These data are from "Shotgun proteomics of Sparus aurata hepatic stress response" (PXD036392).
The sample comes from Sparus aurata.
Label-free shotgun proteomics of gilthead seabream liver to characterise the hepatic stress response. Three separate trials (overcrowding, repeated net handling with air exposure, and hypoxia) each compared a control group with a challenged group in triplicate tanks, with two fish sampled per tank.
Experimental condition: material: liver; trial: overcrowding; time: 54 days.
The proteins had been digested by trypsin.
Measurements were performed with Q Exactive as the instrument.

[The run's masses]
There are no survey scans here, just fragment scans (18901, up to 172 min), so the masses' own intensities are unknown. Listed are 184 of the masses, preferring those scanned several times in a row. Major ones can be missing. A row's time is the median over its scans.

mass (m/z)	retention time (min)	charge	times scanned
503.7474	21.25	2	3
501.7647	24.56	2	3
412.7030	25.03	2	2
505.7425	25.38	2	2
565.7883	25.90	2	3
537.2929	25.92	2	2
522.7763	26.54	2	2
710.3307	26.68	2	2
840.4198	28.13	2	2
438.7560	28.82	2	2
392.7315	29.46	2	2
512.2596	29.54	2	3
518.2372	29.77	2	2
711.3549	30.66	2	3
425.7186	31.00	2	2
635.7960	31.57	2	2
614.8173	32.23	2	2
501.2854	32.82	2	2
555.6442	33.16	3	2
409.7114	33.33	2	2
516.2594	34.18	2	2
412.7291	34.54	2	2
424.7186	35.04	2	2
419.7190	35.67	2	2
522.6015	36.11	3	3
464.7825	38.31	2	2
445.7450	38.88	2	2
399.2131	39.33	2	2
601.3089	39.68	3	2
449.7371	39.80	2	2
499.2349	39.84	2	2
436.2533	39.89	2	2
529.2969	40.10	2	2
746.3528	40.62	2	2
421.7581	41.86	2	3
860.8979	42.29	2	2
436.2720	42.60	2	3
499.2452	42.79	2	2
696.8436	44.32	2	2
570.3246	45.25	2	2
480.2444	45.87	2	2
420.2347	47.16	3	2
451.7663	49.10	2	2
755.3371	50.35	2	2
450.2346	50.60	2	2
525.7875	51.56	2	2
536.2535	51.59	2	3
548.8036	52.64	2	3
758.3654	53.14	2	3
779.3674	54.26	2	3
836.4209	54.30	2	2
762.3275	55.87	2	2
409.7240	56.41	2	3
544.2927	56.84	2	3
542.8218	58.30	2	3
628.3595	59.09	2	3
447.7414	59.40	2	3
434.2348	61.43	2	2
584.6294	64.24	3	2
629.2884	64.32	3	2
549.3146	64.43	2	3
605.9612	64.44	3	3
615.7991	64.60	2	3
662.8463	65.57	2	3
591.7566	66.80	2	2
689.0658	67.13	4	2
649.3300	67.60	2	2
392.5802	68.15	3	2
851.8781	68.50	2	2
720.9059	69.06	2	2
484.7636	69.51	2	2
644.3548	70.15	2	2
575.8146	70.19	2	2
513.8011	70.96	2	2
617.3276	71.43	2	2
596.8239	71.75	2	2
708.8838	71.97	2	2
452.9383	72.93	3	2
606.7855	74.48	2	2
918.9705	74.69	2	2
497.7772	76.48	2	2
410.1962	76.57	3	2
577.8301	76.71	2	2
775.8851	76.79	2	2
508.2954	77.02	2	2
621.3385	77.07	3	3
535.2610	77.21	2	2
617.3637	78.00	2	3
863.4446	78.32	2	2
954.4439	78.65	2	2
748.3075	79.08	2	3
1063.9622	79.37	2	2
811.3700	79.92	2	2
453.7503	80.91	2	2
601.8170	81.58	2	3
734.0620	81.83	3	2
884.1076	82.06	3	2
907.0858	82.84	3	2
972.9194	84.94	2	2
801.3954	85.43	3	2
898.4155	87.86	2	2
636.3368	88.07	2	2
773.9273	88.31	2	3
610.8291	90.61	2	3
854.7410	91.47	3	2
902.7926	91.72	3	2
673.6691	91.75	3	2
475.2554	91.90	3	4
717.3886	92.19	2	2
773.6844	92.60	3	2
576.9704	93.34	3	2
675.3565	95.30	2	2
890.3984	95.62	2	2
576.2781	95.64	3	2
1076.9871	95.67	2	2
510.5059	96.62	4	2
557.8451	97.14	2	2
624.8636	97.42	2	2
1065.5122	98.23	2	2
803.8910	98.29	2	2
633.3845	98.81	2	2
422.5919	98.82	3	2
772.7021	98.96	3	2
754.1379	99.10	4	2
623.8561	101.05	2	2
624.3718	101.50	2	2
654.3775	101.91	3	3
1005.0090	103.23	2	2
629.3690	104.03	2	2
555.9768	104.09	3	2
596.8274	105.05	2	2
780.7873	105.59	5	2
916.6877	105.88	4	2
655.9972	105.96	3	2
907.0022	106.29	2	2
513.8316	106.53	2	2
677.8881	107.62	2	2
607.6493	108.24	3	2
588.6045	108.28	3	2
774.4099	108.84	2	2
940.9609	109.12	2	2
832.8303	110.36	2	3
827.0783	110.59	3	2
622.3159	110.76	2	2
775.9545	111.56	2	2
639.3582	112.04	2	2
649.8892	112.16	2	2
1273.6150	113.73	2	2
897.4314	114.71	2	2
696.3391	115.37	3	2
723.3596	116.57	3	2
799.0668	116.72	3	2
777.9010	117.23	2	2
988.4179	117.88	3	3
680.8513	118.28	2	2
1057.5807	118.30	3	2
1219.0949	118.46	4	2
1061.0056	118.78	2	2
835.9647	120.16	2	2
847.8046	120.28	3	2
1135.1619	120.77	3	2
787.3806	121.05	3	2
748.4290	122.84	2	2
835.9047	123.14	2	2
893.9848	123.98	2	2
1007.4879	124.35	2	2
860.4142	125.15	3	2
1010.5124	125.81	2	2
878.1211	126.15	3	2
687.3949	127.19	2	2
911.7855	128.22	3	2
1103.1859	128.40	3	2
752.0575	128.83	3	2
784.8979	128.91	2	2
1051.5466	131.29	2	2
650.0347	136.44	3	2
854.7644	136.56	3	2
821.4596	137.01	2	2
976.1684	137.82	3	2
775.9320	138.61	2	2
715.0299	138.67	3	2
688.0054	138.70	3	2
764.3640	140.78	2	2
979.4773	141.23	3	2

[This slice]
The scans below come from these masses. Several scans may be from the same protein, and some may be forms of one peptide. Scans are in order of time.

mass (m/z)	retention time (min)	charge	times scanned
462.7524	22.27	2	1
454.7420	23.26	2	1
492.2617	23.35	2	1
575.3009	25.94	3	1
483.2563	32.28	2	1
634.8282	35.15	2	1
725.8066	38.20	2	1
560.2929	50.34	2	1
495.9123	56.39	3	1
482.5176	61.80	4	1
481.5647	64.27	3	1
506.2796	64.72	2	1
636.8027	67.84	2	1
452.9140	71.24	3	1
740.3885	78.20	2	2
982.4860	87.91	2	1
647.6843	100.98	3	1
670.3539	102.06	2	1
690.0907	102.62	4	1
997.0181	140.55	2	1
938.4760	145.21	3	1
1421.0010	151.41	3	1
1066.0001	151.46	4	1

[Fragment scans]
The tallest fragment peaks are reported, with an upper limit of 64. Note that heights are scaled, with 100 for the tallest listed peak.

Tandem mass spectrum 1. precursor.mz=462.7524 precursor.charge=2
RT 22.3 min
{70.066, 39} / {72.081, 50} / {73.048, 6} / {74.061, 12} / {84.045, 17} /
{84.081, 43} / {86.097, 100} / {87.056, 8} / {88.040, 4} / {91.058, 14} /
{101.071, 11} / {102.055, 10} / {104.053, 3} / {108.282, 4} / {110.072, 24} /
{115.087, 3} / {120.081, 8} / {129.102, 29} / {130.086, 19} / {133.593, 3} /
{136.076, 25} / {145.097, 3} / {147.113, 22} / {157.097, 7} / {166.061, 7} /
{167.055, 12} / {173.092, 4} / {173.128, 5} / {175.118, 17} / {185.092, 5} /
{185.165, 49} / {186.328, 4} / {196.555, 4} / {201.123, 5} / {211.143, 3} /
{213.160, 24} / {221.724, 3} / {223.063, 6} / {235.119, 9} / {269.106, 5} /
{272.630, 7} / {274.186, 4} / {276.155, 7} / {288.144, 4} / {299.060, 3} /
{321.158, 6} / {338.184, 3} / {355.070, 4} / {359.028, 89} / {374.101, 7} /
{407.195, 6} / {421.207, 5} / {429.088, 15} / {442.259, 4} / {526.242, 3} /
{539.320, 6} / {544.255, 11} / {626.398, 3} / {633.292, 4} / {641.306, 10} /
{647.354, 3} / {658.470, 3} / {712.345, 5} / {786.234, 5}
Peaks accounted for:
- y1 +K, 147.113
- y2 +E, 276.155
- y3 +M, 407.195
- y4 +H, 544.255
- y4(2+), 272.630
- y5 +P, 641.306
- y5(2+), 321.158
- y6 +A, 712.345
- b2 +LV, 213.160
- y1-H2O, 129.102
- y1-NH3, 130.086
- y4-H2O, 526.242
- a2, 185.165
- internal PH, 235.119
- internal HM, 269.106
- imm P, 70.066
- imm V, 72.081
- imm E-H2O, 84.045
- imm K-NH3, 84.081
- imm L/I, 86.097
- imm E, 102.055
- imm M, 104.053
- imm H, 110.072
Likeliest peptide: LVAPHMEK
Estimated confidence: 99%
Other possibilities: none in contention

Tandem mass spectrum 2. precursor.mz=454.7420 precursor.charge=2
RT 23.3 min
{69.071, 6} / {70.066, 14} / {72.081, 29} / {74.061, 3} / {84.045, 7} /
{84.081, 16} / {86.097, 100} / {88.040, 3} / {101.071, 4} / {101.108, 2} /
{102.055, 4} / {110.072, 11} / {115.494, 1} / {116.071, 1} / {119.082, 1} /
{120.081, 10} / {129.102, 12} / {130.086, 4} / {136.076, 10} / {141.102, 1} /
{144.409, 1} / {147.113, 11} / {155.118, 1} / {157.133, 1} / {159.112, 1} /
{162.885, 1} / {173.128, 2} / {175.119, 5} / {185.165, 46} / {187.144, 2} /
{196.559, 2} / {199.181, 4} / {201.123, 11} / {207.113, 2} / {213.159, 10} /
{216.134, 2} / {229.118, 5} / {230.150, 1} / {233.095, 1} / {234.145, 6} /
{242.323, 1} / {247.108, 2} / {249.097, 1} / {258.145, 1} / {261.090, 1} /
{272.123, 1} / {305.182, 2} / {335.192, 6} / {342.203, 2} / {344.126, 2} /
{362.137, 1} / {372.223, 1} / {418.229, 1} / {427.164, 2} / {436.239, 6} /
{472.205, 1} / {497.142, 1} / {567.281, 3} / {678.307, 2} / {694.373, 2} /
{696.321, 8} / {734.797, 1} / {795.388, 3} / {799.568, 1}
Peaks accounted for:
- y1 +K, 147.113
- y2 +S, 234.145
- y3 +T, 335.192
- y4 +T, 436.239
- y5 +M, 567.281
- y6 +E, 696.321
- y7 +V, 795.388
- b2 +IV, 213.159
- b3 +E, 342.203
- y1-H2O, 129.102
- y1-NH3, 130.086
- y2-H2O, 216.134
- y4-H2O, 418.229
- y6-H2O, 678.307
- a2, 185.165
- internal VE-CO, 201.123
- internal VE, 229.118
- internal MT, 233.095
- internal EM, 261.090
- internal EMT-H2O, 344.126
- internal EMT, 362.137
- imm V, 72.081
- imm T, 74.061
- imm E-H2O, 84.045
- imm K-NH3, 84.081
- imm L/I, 86.097
- imm K, 101.108
- imm E, 102.055
Likeliest peptide: IVEMTTSK
Estimated confidence: 99%
Other possibilities: none in contention

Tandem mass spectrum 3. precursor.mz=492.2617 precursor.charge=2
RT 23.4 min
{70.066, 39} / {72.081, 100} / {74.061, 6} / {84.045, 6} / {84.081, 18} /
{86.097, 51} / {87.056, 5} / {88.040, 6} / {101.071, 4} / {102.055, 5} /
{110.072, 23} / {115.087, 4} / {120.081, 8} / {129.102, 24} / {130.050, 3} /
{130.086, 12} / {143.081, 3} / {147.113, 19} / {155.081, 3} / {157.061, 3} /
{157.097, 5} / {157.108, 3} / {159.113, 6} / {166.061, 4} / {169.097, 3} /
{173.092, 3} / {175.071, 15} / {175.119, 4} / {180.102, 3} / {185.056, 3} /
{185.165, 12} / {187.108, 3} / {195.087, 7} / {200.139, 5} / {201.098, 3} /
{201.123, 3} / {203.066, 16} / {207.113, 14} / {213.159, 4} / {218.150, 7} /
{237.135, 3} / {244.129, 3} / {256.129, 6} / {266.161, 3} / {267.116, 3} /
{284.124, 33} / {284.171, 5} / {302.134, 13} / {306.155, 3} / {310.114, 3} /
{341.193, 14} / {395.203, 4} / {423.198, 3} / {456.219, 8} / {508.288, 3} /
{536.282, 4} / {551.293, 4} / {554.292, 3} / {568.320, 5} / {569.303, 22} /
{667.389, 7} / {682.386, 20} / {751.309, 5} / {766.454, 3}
Peaks accounted for:
- y1 +K, 147.113
- y2 +H, 284.171
- y3 +G, 341.193
- y4 +D, 456.219
- y5 +I, 569.303
- y6 +I, 682.386
- b2 +DS, 203.066
- b3 +V, 302.134
- y1-H2O, 129.102
- y1-NH3, 130.086
- y2-H2O, 266.161
- y5-H2O, 551.293
- b2-H2O, 185.056
- b3-H2O, 284.124
- a1, 88.040
- a2, 175.071
- internal SV-CO, 159.113
- internal SV-H2O, 169.097
- internal VI-CO, 185.165
- internal SV, 187.108
- internal GH, 195.087
- internal VI, 213.159
- internal DGH, 310.114
- internal IDGH, 423.198
- imm V, 72.081
- imm K-NH3, 84.081
- imm L/I, 86.097
- imm H, 110.072
Likeliest peptide: DSVIIDGHK
Estimated confidence: 99%
Other possibilities: none in contention

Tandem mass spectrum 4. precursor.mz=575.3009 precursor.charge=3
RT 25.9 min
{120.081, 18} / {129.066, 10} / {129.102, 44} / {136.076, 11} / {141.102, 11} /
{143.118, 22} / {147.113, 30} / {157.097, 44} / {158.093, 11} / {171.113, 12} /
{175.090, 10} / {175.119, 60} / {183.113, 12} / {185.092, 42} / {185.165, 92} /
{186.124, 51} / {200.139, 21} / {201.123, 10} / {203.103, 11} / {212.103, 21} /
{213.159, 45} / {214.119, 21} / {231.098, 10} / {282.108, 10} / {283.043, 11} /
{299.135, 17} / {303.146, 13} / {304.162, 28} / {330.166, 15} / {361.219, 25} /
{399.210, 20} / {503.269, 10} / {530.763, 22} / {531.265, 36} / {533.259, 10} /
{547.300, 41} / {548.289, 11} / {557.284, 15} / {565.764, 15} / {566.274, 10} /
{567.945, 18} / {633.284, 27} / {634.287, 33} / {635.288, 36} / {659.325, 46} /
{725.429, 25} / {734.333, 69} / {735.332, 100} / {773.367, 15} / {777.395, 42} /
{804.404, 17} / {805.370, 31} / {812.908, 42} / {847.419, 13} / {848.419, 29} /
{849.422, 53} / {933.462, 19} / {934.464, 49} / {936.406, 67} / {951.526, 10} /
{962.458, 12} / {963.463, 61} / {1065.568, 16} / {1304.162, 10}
Peaks accounted for:
- y1 +R, 175.119
- y3 +HS, 399.210
- y5 +PY, 659.325
- y5(2+), 330.166
- y6 +N, 773.367
- y13(2+), 777.395
- y14(2+) +A, 812.908
- b2 +VA, 171.113
- b7, 725.429
- b9 +PE, 951.526
- b10 +N, 1065.568
- y1-NH3, 158.093
- y14-NH3(2+), 804.404
- a2, 143.118
- imm Y, 136.076
Likeliest peptide: VATSRPLPENPYHSR
Estimated confidence: 99%
Other possibilities: none in contention

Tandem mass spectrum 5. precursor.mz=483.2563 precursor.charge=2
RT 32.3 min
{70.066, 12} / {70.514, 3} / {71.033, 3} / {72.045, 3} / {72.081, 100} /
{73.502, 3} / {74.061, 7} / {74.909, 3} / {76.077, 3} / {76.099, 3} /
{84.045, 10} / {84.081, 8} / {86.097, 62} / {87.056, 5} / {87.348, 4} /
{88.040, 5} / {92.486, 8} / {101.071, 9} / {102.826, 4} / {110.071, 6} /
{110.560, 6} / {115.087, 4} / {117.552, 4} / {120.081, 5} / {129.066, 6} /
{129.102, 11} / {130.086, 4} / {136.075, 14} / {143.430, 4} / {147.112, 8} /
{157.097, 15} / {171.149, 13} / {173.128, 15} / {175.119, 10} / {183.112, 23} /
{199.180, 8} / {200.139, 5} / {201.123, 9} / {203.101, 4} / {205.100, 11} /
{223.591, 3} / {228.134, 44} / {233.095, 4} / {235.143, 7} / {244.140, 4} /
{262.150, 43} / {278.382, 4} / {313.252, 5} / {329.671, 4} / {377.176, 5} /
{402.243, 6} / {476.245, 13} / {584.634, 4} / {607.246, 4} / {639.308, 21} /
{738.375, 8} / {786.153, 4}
Peaks accounted for:
- y1 +R, 175.119
- y2 +S, 262.150
- y3 +D, 377.176
- y4 +V, 476.245
- y5 +Y, 639.308
- y6 +V, 738.375
- b2 +GA, 129.066
- b3 +V, 228.134
- y2-H2O, 244.140
- a2, 101.071
- a3, 200.139
- imm V, 72.081
- imm D, 88.040
- imm Y, 136.075
Likeliest peptide: GAVVYVDSR
Estimated confidence: 99%
Other possibilities: none in contention

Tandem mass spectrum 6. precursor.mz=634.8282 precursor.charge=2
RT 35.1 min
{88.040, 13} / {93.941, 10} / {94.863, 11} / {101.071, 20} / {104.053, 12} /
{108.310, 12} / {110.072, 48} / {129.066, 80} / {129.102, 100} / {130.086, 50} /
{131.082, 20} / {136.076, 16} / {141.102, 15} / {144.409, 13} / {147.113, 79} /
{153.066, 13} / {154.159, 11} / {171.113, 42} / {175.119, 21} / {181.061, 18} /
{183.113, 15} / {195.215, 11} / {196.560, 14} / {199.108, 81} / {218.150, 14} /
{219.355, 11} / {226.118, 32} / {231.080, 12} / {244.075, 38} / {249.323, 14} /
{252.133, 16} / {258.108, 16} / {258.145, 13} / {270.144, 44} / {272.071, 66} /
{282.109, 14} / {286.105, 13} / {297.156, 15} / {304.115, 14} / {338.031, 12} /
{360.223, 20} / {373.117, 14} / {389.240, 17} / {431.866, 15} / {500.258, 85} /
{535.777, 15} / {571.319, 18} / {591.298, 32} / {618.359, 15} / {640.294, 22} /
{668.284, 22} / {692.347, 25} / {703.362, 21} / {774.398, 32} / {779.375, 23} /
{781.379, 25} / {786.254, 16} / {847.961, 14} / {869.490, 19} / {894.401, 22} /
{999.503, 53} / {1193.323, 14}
Peaks accounted for:
- y1 +K, 147.113
- y2 +A, 218.150
- y4 +AA, 360.223
- y7 +LDD, 703.362
- y8 +A, 774.398
- y10 +PQ, 999.503
- y10(2+), 500.258
- y11(2+) +A, 535.777
- b2 +TP, 199.108
- b3 +A, 270.144
- y1-H2O, 129.102
- y1-NH3, 130.086
- b3-H2O, 252.133
- a2, 171.113
- internal DAA, 258.108
- internal APQ, 297.156
- internal PQALDD, 640.294
- imm D, 88.040
- imm Q, 101.071
Likeliest peptide: TPAPQALDDAAAK
Estimated confidence: 99%
Other possibilities: none in contention

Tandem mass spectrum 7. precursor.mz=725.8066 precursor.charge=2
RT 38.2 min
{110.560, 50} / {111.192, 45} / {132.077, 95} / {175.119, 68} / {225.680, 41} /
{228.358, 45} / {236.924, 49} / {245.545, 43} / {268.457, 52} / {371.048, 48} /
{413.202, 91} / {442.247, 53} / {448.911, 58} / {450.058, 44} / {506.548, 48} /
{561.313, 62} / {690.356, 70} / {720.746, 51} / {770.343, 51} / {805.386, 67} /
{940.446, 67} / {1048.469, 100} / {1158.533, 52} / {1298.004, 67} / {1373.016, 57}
Peaks accounted for:
- y1 +R, 175.119
- y4 +C[Carbamidomethyl]LI, 561.313
- y5 +E, 690.356
- y6 +D, 805.386
- y8 +DQ, 1048.469
Likeliest peptide: NC[Carbamidomethyl]QDQDEC[Carbamidomethyl]LIR
Estimated confidence: 99%
Other possibilities: none in contention

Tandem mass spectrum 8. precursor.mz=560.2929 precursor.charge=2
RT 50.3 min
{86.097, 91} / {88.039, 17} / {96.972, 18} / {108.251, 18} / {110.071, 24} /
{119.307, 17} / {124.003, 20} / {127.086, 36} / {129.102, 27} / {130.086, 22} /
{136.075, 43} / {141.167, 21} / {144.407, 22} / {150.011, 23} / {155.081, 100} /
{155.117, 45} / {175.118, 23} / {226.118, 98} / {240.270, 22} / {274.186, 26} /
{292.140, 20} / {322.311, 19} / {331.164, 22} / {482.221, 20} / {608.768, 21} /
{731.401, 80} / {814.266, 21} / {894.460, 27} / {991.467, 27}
Peaks accounted for:
- y1 +R, 175.118
- y2 +V, 274.186
- y7, 731.401
- y8 +Y, 894.460
- b2 +GP, 155.081
- b3 +A, 226.118
- a2, 127.086
- imm L/I, 86.097
- imm Y, 136.075
Likeliest peptide: GPAYGLSAEVR
Estimated confidence: 99%
Other possibilities: none in contention

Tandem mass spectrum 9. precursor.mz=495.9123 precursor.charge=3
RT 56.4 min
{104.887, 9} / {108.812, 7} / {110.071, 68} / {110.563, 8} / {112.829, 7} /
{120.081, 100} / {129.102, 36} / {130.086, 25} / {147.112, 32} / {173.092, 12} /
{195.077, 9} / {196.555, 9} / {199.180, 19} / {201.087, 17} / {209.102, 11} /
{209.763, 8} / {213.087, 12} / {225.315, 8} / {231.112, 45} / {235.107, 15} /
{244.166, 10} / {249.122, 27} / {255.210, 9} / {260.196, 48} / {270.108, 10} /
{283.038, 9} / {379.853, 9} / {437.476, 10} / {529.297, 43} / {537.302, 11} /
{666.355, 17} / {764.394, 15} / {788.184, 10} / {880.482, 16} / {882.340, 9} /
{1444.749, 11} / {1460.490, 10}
Peaks accounted for:
- y1 +K, 147.112
- y2 +L, 260.196
- y5 +PGD, 529.297
- y6 +H, 666.355
- y8 +TI, 880.482
- y1-H2O, 129.102
- y1-NH3, 130.086
- a2, 249.122
- internal AE-CO, 173.092
- internal AE, 201.087
- internal PGD, 270.108
- imm H, 110.071
- imm F, 120.081
Likeliest peptide: EFAEETIHPGDLK
Estimated confidence: 90%
Other possibilities: none in contention

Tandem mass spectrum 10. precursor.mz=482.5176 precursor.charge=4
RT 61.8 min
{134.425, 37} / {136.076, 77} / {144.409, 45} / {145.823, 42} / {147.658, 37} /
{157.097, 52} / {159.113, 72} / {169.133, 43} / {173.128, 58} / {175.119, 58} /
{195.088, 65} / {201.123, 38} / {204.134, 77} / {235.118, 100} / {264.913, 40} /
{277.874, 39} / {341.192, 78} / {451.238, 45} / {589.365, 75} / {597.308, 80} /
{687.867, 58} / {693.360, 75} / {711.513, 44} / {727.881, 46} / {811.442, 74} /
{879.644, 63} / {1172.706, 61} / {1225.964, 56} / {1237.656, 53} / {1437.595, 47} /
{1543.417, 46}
Peaks accounted for:
- y2 +GK, 204.134
- y3 +H, 341.192
- y5 +QQ, 597.308
- y7 +TL, 811.442
- y11, 1237.656
- y12(2+) +H, 687.867
- b2 +GV, 157.097
- y4-H2O, 451.238
- y6-NH3, 693.360
- y13-NH3(2+), 727.881
Likeliest peptide: GVISVPHGIQQTLQQHGK
Estimated confidence: 90%
Other possibilities: none in contention

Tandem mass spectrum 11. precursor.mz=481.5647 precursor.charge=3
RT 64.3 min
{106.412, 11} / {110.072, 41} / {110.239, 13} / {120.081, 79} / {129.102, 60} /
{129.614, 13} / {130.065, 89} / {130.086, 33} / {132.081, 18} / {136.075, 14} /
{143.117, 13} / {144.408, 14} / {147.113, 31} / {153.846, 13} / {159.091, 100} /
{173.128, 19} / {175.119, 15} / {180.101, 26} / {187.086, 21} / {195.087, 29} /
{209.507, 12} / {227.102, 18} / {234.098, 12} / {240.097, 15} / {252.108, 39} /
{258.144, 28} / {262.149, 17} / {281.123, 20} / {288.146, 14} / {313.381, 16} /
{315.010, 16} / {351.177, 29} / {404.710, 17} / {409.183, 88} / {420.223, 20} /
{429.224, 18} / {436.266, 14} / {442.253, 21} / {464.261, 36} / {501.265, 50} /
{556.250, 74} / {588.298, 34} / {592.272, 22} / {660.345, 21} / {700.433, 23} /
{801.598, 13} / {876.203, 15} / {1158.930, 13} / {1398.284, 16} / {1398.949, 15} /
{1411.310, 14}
Peaks accounted for:
- y1 +K, 147.113
- y3 +SW, 420.223
- y5 +GD, 592.272
- b2 +GH, 195.087
- b3 +G, 252.108
- b4 +V, 351.177
- b5 +L, 464.261
- y1-H2O, 129.102
- y1-NH3, 130.086
- b3-H2O, 234.098
- a5, 436.266
- imm H, 110.072
- imm W, 159.091
Likeliest peptide: GHGVLWSNGDSWK
Estimated confidence: 99%
Other possibilities: none in contention

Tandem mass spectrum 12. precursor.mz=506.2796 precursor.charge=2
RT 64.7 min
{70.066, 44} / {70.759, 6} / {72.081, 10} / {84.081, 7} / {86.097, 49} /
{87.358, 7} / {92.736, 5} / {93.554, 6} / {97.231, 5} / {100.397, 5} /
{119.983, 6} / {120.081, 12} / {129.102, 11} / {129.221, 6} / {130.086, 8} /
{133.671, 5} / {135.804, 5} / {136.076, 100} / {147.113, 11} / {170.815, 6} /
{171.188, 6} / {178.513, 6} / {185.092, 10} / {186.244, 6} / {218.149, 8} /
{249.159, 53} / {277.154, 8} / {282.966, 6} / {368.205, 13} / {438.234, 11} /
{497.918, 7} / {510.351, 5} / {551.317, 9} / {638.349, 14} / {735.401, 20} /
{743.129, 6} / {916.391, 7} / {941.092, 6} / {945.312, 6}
Peaks accounted for:
- y1 +K, 147.113
- y2 +A, 218.149
- y4 +GY, 438.234
- y5 +L, 551.317
- y6 +S, 638.349
- y7 +P, 735.401
- y7(2+), 368.205
- b2 +YL, 277.154
- y1-H2O, 129.102
- y1-NH3, 130.086
- a2, 249.159
- internal PS, 185.092
- imm P, 70.066
- imm K-NH3, 84.081
- imm L/I, 86.097
- imm Y, 136.076
Likeliest peptide: YLPSLGYAK
Estimated confidence: 99%
Other possibilities: none in contention

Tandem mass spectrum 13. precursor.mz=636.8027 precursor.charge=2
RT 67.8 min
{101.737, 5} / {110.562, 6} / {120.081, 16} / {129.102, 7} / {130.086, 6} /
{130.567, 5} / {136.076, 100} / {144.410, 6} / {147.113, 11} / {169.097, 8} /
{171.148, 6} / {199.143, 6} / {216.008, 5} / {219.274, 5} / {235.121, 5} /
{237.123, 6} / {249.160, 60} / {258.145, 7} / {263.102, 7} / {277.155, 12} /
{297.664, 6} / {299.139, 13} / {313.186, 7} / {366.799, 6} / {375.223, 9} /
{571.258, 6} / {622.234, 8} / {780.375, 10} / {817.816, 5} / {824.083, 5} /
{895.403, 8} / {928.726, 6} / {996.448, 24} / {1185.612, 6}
Peaks accounted for:
- y1 +K, 147.113
- y3 +VE, 375.223
- y6 +FEE, 780.375
- y7 +D, 895.403
- y8 +T, 996.448
- b2 +IY, 277.155
- y1-H2O, 129.102
- y1-NH3, 130.086
- y2-H2O, 258.145
- y9-H2O(2+), 571.258
- a2, 249.160
- internal DF, 263.102
- imm F, 120.081
- imm Y, 136.076
Likeliest peptide: IYTDFEEVEK
Estimated confidence: 99%
Other possibilities: none in contention

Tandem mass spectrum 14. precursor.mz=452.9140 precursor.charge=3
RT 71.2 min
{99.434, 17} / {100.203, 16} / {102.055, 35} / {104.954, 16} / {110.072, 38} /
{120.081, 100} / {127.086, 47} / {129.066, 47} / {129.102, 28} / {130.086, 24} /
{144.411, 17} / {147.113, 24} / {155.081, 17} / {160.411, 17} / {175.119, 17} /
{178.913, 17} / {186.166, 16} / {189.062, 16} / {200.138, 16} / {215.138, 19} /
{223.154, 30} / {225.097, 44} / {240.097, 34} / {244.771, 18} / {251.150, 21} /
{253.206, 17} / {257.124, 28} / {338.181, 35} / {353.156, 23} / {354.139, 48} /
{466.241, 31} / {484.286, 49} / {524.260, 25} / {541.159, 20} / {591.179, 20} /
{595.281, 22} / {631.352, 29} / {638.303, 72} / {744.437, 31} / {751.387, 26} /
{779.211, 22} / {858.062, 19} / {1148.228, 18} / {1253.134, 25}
Peaks accounted for:
- y1 +K, 147.113
- y4 +SHL, 484.286
- y5 +F, 631.352
- y6 +L, 744.437
- b2 +QQ, 257.124
- y1-H2O, 129.102
- y1-NH3, 130.086
- b2-NH3, 240.097
- b3-H2O, 353.156
- b3-NH3, 354.139
- b4-H2O, 466.241
- b5-H2O, 595.281
- internal SHL, 338.181
- imm E, 102.055
- imm H, 110.072
- imm F, 120.081
Likeliest peptide: QQNLELFSHLK
Estimated confidence: 99%
Other possibilities: none in contention

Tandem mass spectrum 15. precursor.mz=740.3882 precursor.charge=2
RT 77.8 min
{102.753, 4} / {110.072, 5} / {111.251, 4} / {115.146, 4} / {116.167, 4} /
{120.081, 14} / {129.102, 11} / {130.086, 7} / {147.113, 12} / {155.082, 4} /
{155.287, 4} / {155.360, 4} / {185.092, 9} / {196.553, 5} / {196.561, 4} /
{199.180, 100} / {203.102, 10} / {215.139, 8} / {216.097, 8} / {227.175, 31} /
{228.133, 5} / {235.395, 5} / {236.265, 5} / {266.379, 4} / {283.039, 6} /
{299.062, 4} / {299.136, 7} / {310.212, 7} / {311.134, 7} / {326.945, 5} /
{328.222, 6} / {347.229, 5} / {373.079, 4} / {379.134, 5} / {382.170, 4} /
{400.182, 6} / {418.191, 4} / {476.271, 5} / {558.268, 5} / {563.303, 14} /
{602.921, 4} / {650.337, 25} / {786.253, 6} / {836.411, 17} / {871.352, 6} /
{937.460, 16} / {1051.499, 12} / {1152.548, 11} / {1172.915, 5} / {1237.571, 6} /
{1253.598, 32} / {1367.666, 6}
Peaks accounted for:
- y1 +K, 147.113
- y3 +LS, 347.229
- y4 +E, 476.271
- y5 +S, 563.303
- y6 +S, 650.337
- y7 +W, 836.411
- y8 +T, 937.460
- y9 +N, 1051.499
- y10 +T, 1152.548
- y11 +T, 1253.598
- b2 +II, 227.175
- b3 +T, 328.222
- y1-H2O, 129.102
- y1-NH3, 130.086
- b3-H2O, 310.212
- a2, 199.180
- internal TT-H2O, 185.092
- internal TT, 203.102
- internal IT, 215.139
- internal TN, 216.097
- internal TTNT, 418.191
Likeliest peptide: IITTNTWSSELSK
Estimated confidence: 99%
Other possibilities: none in contention

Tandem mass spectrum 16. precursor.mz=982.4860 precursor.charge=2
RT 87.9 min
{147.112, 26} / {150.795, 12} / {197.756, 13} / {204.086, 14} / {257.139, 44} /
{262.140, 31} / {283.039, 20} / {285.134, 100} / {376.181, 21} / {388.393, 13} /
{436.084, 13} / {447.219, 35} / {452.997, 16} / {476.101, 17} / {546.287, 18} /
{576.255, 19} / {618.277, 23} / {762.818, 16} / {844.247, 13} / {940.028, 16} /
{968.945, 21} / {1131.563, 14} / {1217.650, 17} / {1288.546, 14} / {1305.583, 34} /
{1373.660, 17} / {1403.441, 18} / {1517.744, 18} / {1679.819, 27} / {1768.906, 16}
Peaks accounted for:
- y1 +K, 147.112
- y2 +D, 262.140
- y3 +N, 376.181
- y4 +A, 447.219
- y5 +V, 546.287
- y17, 1679.819
- b2 +HF, 285.134
- b5 +SGF, 576.255
- b13, 1305.583
- b15 +IV, 1517.744
- b13-NH3, 1288.546
- a2, 257.139
Likeliest peptide: HFSGFGDISTNAAIVANDK
Estimated confidence: 90%
Other possibilities: none in contention

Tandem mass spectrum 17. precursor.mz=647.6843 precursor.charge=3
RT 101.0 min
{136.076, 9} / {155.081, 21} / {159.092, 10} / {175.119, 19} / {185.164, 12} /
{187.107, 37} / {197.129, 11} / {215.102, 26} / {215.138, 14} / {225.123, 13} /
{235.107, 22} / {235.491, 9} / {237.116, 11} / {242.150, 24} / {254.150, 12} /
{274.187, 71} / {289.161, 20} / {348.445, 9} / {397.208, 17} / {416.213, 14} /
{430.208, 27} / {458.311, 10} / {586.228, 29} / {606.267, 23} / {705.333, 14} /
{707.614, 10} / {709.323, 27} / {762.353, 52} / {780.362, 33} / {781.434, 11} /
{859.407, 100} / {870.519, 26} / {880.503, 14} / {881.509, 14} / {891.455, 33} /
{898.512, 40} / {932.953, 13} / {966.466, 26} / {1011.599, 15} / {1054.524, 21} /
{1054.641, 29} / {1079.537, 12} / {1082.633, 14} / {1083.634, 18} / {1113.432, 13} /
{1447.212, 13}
Peaks accounted for:
- y1 +R, 175.119
- y2 +V, 274.187
- y5 +C[Carbamidomethyl]GD, 606.267
- y6 +V, 705.333
- y7 +G, 762.353
- y8 +P, 859.407
- y8(2+), 430.208
- b8, 898.512
- b9 +L, 1011.599
- b10 +A, 1082.633
- b2-H2O, 225.123
- b7-H2O, 781.434
- b8-H2O, 880.503
- a2, 215.138
- a8, 870.519
- a10, 1054.641
- internal PG, 155.081
- internal DV-CO, 187.107
- internal PV, 197.129
- internal DV, 215.102
- internal PGV, 254.150
- internal PGVC[Carbamidomethyl]GD, 586.228
- b8-H2O isotope, 881.509
- b10 isotope, 1083.634
Likeliest peptide: ELGFRPVVLAPGVC[Carbamidomethyl]GDVR
Estimated confidence: 90%
Other possibilities: none in contention

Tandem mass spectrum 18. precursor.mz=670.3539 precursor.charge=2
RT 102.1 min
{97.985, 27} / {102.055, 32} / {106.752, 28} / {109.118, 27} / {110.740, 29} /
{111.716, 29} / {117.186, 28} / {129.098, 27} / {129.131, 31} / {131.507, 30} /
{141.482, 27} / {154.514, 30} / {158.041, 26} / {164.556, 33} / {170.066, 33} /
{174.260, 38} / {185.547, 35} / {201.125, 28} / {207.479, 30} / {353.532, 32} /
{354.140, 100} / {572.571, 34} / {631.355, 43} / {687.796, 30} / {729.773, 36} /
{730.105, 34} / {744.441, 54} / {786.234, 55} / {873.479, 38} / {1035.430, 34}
Peaks accounted for:
- y5, 631.355
- y6 +L, 744.441
- y7 +E, 873.479
- b3 +[Gln->pyro-Glu]-QQN, 354.140
- imm E, 102.055
Likeliest peptide: [Gln->pyro-Glu]-QQNLELFSHLK
Estimated confidence: 90%
Other possibilities: none in contention

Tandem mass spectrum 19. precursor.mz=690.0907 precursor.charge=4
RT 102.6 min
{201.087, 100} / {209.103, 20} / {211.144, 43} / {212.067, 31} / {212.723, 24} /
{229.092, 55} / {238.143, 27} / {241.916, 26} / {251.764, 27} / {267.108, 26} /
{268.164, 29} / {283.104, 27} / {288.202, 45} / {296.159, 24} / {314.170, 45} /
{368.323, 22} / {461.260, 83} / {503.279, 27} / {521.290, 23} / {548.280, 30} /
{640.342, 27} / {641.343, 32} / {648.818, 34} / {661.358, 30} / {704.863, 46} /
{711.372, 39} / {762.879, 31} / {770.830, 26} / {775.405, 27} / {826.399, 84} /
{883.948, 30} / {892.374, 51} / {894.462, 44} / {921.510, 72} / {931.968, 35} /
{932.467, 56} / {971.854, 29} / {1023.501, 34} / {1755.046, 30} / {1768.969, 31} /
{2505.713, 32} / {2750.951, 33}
Peaks accounted for:
- y4, 503.279
- y5 +H, 640.342
- y6 +A, 711.372
- y8 +PI, 921.510
- y8(2+), 461.260
- y15(2+), 894.462
- y17(2+) +EE, 1023.501
- b2 +EA, 201.087
- b3 +L, 314.170
- b3-H2O, 296.159
- internal RDYL, 548.280
Likeliest peptide: EALVNNAEEFGDRDYLPIAHELNK
Estimated confidence: 90%
Other possibilities: none in contention

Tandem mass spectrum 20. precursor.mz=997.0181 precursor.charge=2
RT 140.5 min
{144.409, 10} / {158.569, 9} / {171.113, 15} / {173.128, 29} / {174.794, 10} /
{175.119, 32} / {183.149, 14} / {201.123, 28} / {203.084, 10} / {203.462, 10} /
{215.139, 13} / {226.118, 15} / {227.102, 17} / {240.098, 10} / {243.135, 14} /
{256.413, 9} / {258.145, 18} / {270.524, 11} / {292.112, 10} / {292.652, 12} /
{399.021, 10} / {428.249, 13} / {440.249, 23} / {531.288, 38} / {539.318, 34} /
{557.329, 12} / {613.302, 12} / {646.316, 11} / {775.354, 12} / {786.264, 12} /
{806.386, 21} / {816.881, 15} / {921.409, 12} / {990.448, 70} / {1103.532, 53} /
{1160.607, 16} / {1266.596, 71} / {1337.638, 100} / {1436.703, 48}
Peaks accounted for:
- y1 +R, 175.119
- y4 +LQD, 531.288
- y5 +D, 646.316
- y6 +E, 775.354
- y8 +SQ, 990.448
- y9 +I, 1103.532
- y10 +Y, 1266.596
- y11 +A, 1337.638
- y12 +V, 1436.703
- b2 +TV, 201.123
- b6, 557.329
- b6-H2O, 539.318
- a2, 173.128
- internal GL, 171.113
- internal SGL, 258.145
Likeliest peptide: TVVSGLVAYISQEDLQDR
Estimated confidence: 99%
Other possibilities: none in contention

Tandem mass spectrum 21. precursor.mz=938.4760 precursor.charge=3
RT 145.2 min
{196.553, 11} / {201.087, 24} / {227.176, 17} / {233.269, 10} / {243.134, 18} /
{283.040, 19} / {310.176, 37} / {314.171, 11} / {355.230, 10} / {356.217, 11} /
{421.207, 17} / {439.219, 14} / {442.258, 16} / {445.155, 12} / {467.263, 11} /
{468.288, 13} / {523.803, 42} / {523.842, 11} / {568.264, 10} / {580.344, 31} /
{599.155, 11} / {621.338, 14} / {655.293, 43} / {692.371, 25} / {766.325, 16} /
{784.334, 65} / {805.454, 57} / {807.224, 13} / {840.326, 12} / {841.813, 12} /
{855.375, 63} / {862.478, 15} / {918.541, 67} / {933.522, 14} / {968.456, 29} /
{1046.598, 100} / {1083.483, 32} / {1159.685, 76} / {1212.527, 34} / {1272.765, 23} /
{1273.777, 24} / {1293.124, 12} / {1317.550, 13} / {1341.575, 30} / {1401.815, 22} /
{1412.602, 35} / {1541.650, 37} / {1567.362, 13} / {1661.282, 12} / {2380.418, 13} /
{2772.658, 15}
Peaks accounted for:
- y2 +YK, 310.176
- y3 +E, 439.219
- y4 +E, 568.264
- y5 +S, 655.293
- y6 +E, 784.334
- y7 +A, 855.375
- y8 +L, 968.456
- y9 +D, 1083.483
- y10 +E, 1212.527
- y11 +E, 1341.575
- y12 +A, 1412.602
- y13 +E, 1541.650
- b7, 692.371
- b8 +L, 805.454
- b9 +L, 918.541
- b10 +Q, 1046.598
- b10(2+), 523.803
- b11 +L, 1159.685
- b11(2+), 580.344
- b12 +L, 1272.765
- b13 +E, 1401.815
- y3-H2O, 421.207
- y6-H2O, 766.325
- internal EA, 201.087
- internal LL, 227.176
- internal LE, 243.134
- internal LEA, 314.171
- internal LLE, 356.217
- internal AEED, 445.155
- b12 isotope, 1273.777
Likeliest peptide: LAIAHADLLQLLEAEEDLAESEEYK
Estimated confidence: 98%
Other possibilities: none in contention

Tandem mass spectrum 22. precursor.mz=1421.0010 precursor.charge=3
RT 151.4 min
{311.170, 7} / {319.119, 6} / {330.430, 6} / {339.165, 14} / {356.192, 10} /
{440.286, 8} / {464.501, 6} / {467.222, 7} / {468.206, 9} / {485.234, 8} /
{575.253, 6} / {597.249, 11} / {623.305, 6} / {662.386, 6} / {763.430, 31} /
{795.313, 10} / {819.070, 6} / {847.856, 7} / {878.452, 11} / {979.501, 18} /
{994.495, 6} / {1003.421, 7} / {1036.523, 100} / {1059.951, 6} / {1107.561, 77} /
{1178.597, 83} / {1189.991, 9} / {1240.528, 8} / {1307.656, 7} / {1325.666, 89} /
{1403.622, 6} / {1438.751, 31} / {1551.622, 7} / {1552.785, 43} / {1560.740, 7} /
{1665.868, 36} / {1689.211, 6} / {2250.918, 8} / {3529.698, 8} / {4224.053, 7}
Peaks accounted for:
- y6, 662.386
- y7 +T, 763.430
- y8 +D, 878.452
- y9 +T, 979.501
- y10 +G, 1036.523
- y11 +A, 1107.561
- y12 +A, 1178.597
- y13 +F, 1325.666
- y14 +L, 1438.751
- y15 +N, 1552.785
- y16 +L, 1665.868
- b3 +QNL, 356.192
- b4 +E, 485.234
- y13-H2O, 1307.656
- b3-NH3, 339.165
- b4-H2O, 467.222
- b4-NH3, 468.206
- b5-NH3, 597.249
- b18-NH3(2+), 1059.951
- b20-NH3(2+), 1189.991
- internal VLNL, 440.286
Likeliest peptide: QNLEESEVTNSYFHDDNLMETVLNLFAAGTDTTATTLR
Estimated confidence: 90%
Other possibilities: none in contention

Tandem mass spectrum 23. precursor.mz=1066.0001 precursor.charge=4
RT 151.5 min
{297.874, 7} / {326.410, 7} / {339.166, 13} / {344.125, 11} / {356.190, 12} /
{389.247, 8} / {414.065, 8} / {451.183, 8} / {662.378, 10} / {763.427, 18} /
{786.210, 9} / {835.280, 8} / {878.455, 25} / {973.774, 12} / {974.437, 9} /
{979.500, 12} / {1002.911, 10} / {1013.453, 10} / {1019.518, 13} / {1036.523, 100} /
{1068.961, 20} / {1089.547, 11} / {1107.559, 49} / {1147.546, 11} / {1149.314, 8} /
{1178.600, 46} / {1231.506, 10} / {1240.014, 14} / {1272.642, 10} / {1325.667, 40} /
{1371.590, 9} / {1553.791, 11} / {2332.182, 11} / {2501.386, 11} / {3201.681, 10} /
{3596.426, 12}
The same neutral mass as scan 22, in a different charge state and at about the same time. Shared peaks include that scan's y6, y7, y8, y9, y10, y11, y12 and y13.
Peaks accounted for:
- y3 +TLR, 389.247
- y6 +TAT, 662.378
- y7 +T, 763.427
- y8 +D, 878.455
- y9 +T, 979.500
- y10 +G, 1036.523
- y11 +A, 1107.559
- y12 +A, 1178.600
- y13 +F, 1325.667
- b3 +QNL, 356.190
- y11-H2O, 1089.547
- b3-NH3, 339.166
- b9-NH3, 1013.453
- b17-H2O(2+), 1002.911
- b21-H2O(2+), 1240.014
Likeliest peptide: QNLEESEVTNSYFHDDNLMETVLNLFAAGTDTTATTLR
Estimated confidence: 90%
Other possibilities: none in contention

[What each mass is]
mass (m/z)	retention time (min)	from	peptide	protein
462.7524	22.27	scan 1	LVAPHMEK	dhrs4
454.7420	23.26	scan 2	IVEMTTSK	eif5a2
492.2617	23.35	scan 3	DSVIIDGHK	GLYCTK
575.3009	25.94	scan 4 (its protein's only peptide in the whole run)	VATSRPLPENPYHSR	NDUFA8 (rests on one peptide)
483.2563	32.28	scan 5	GAVVYVDSR	CRYM
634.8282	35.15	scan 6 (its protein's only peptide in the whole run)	TPAPQALDDAAAK	si:ch211-107o10.3 (rests on one peptide)
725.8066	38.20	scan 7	NC[Carbamidomethyl]QDQDEC[Carbamidomethyl]LIR	FBN1
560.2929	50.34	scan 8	GPAYGLSAEVR	CNN3
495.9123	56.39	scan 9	EFAEETIHPGDLK	YARS1
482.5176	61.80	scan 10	GVISVPHGIQQTLQQHGK	GLYCTK
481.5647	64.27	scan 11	GHGVLWSNGDSWK	Uncharacterized protein (A0A671X3S2)
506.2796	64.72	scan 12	YLPSLGYAK	YARS1
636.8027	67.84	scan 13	IYTDFEEVEK	YARS1
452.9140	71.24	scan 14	QQNLELFSHLK	Uncharacterized protein (A0A671X3S2)
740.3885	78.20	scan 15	IITTNTWSSELSK	UGDH
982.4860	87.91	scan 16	HFSGFGDISTNAAIVANDK	a variant or close relative of HBE1
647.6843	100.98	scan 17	ELGFRPVVLAPGVC[Carbamidomethyl]GDVR	GLYCTK
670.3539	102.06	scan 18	[Gln->pyro-Glu]-QQNLELFSHLK	Uncharacterized protein (A0A671X3S2)
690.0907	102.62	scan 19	EALVNNAEEFGDRDYLPIAHELNK	Uncharacterized protein (A0A671X3S2)
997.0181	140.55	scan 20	TVVSGLVAYISQEDLQDR	YARS1
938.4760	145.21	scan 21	LAIAHADLLQLLEAEEDLAESEEYK	TBCA
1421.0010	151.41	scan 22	QNLEESEVTNSYFHDDNLMETVLNLFAAGTDTTATTLR	Uncharacterized protein (A0A671X3S2)
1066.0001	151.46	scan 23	QNLEESEVTNSYFHDDNLMETVLNLFAAGTDTTATTLR	Uncharacterized protein (A0A671X3S2)

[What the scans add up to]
- Scans 3, 10 and 17: 3 peptides of Glycerate kinase (GLYCTK, A0A671W8V3). These scans cover residues 61-69, 103-120 and 322-339 of its 524 residues.
- Scans 9, 12, 13 and 20: 4 peptides of Tyrosine--tRNA ligase (YARS1, A0A671U9T9). These scans cover residues 198-206, 288-310 and 406-423 of its 533 residues.
- Scans 11, 14, 18, 19, 22 and 23: 4 peptides of Uncharacterized protein (LOC115574503, A0A671X3S2). These scans cover residues 100-136, 256-266 and 286-323 of its 507 residues.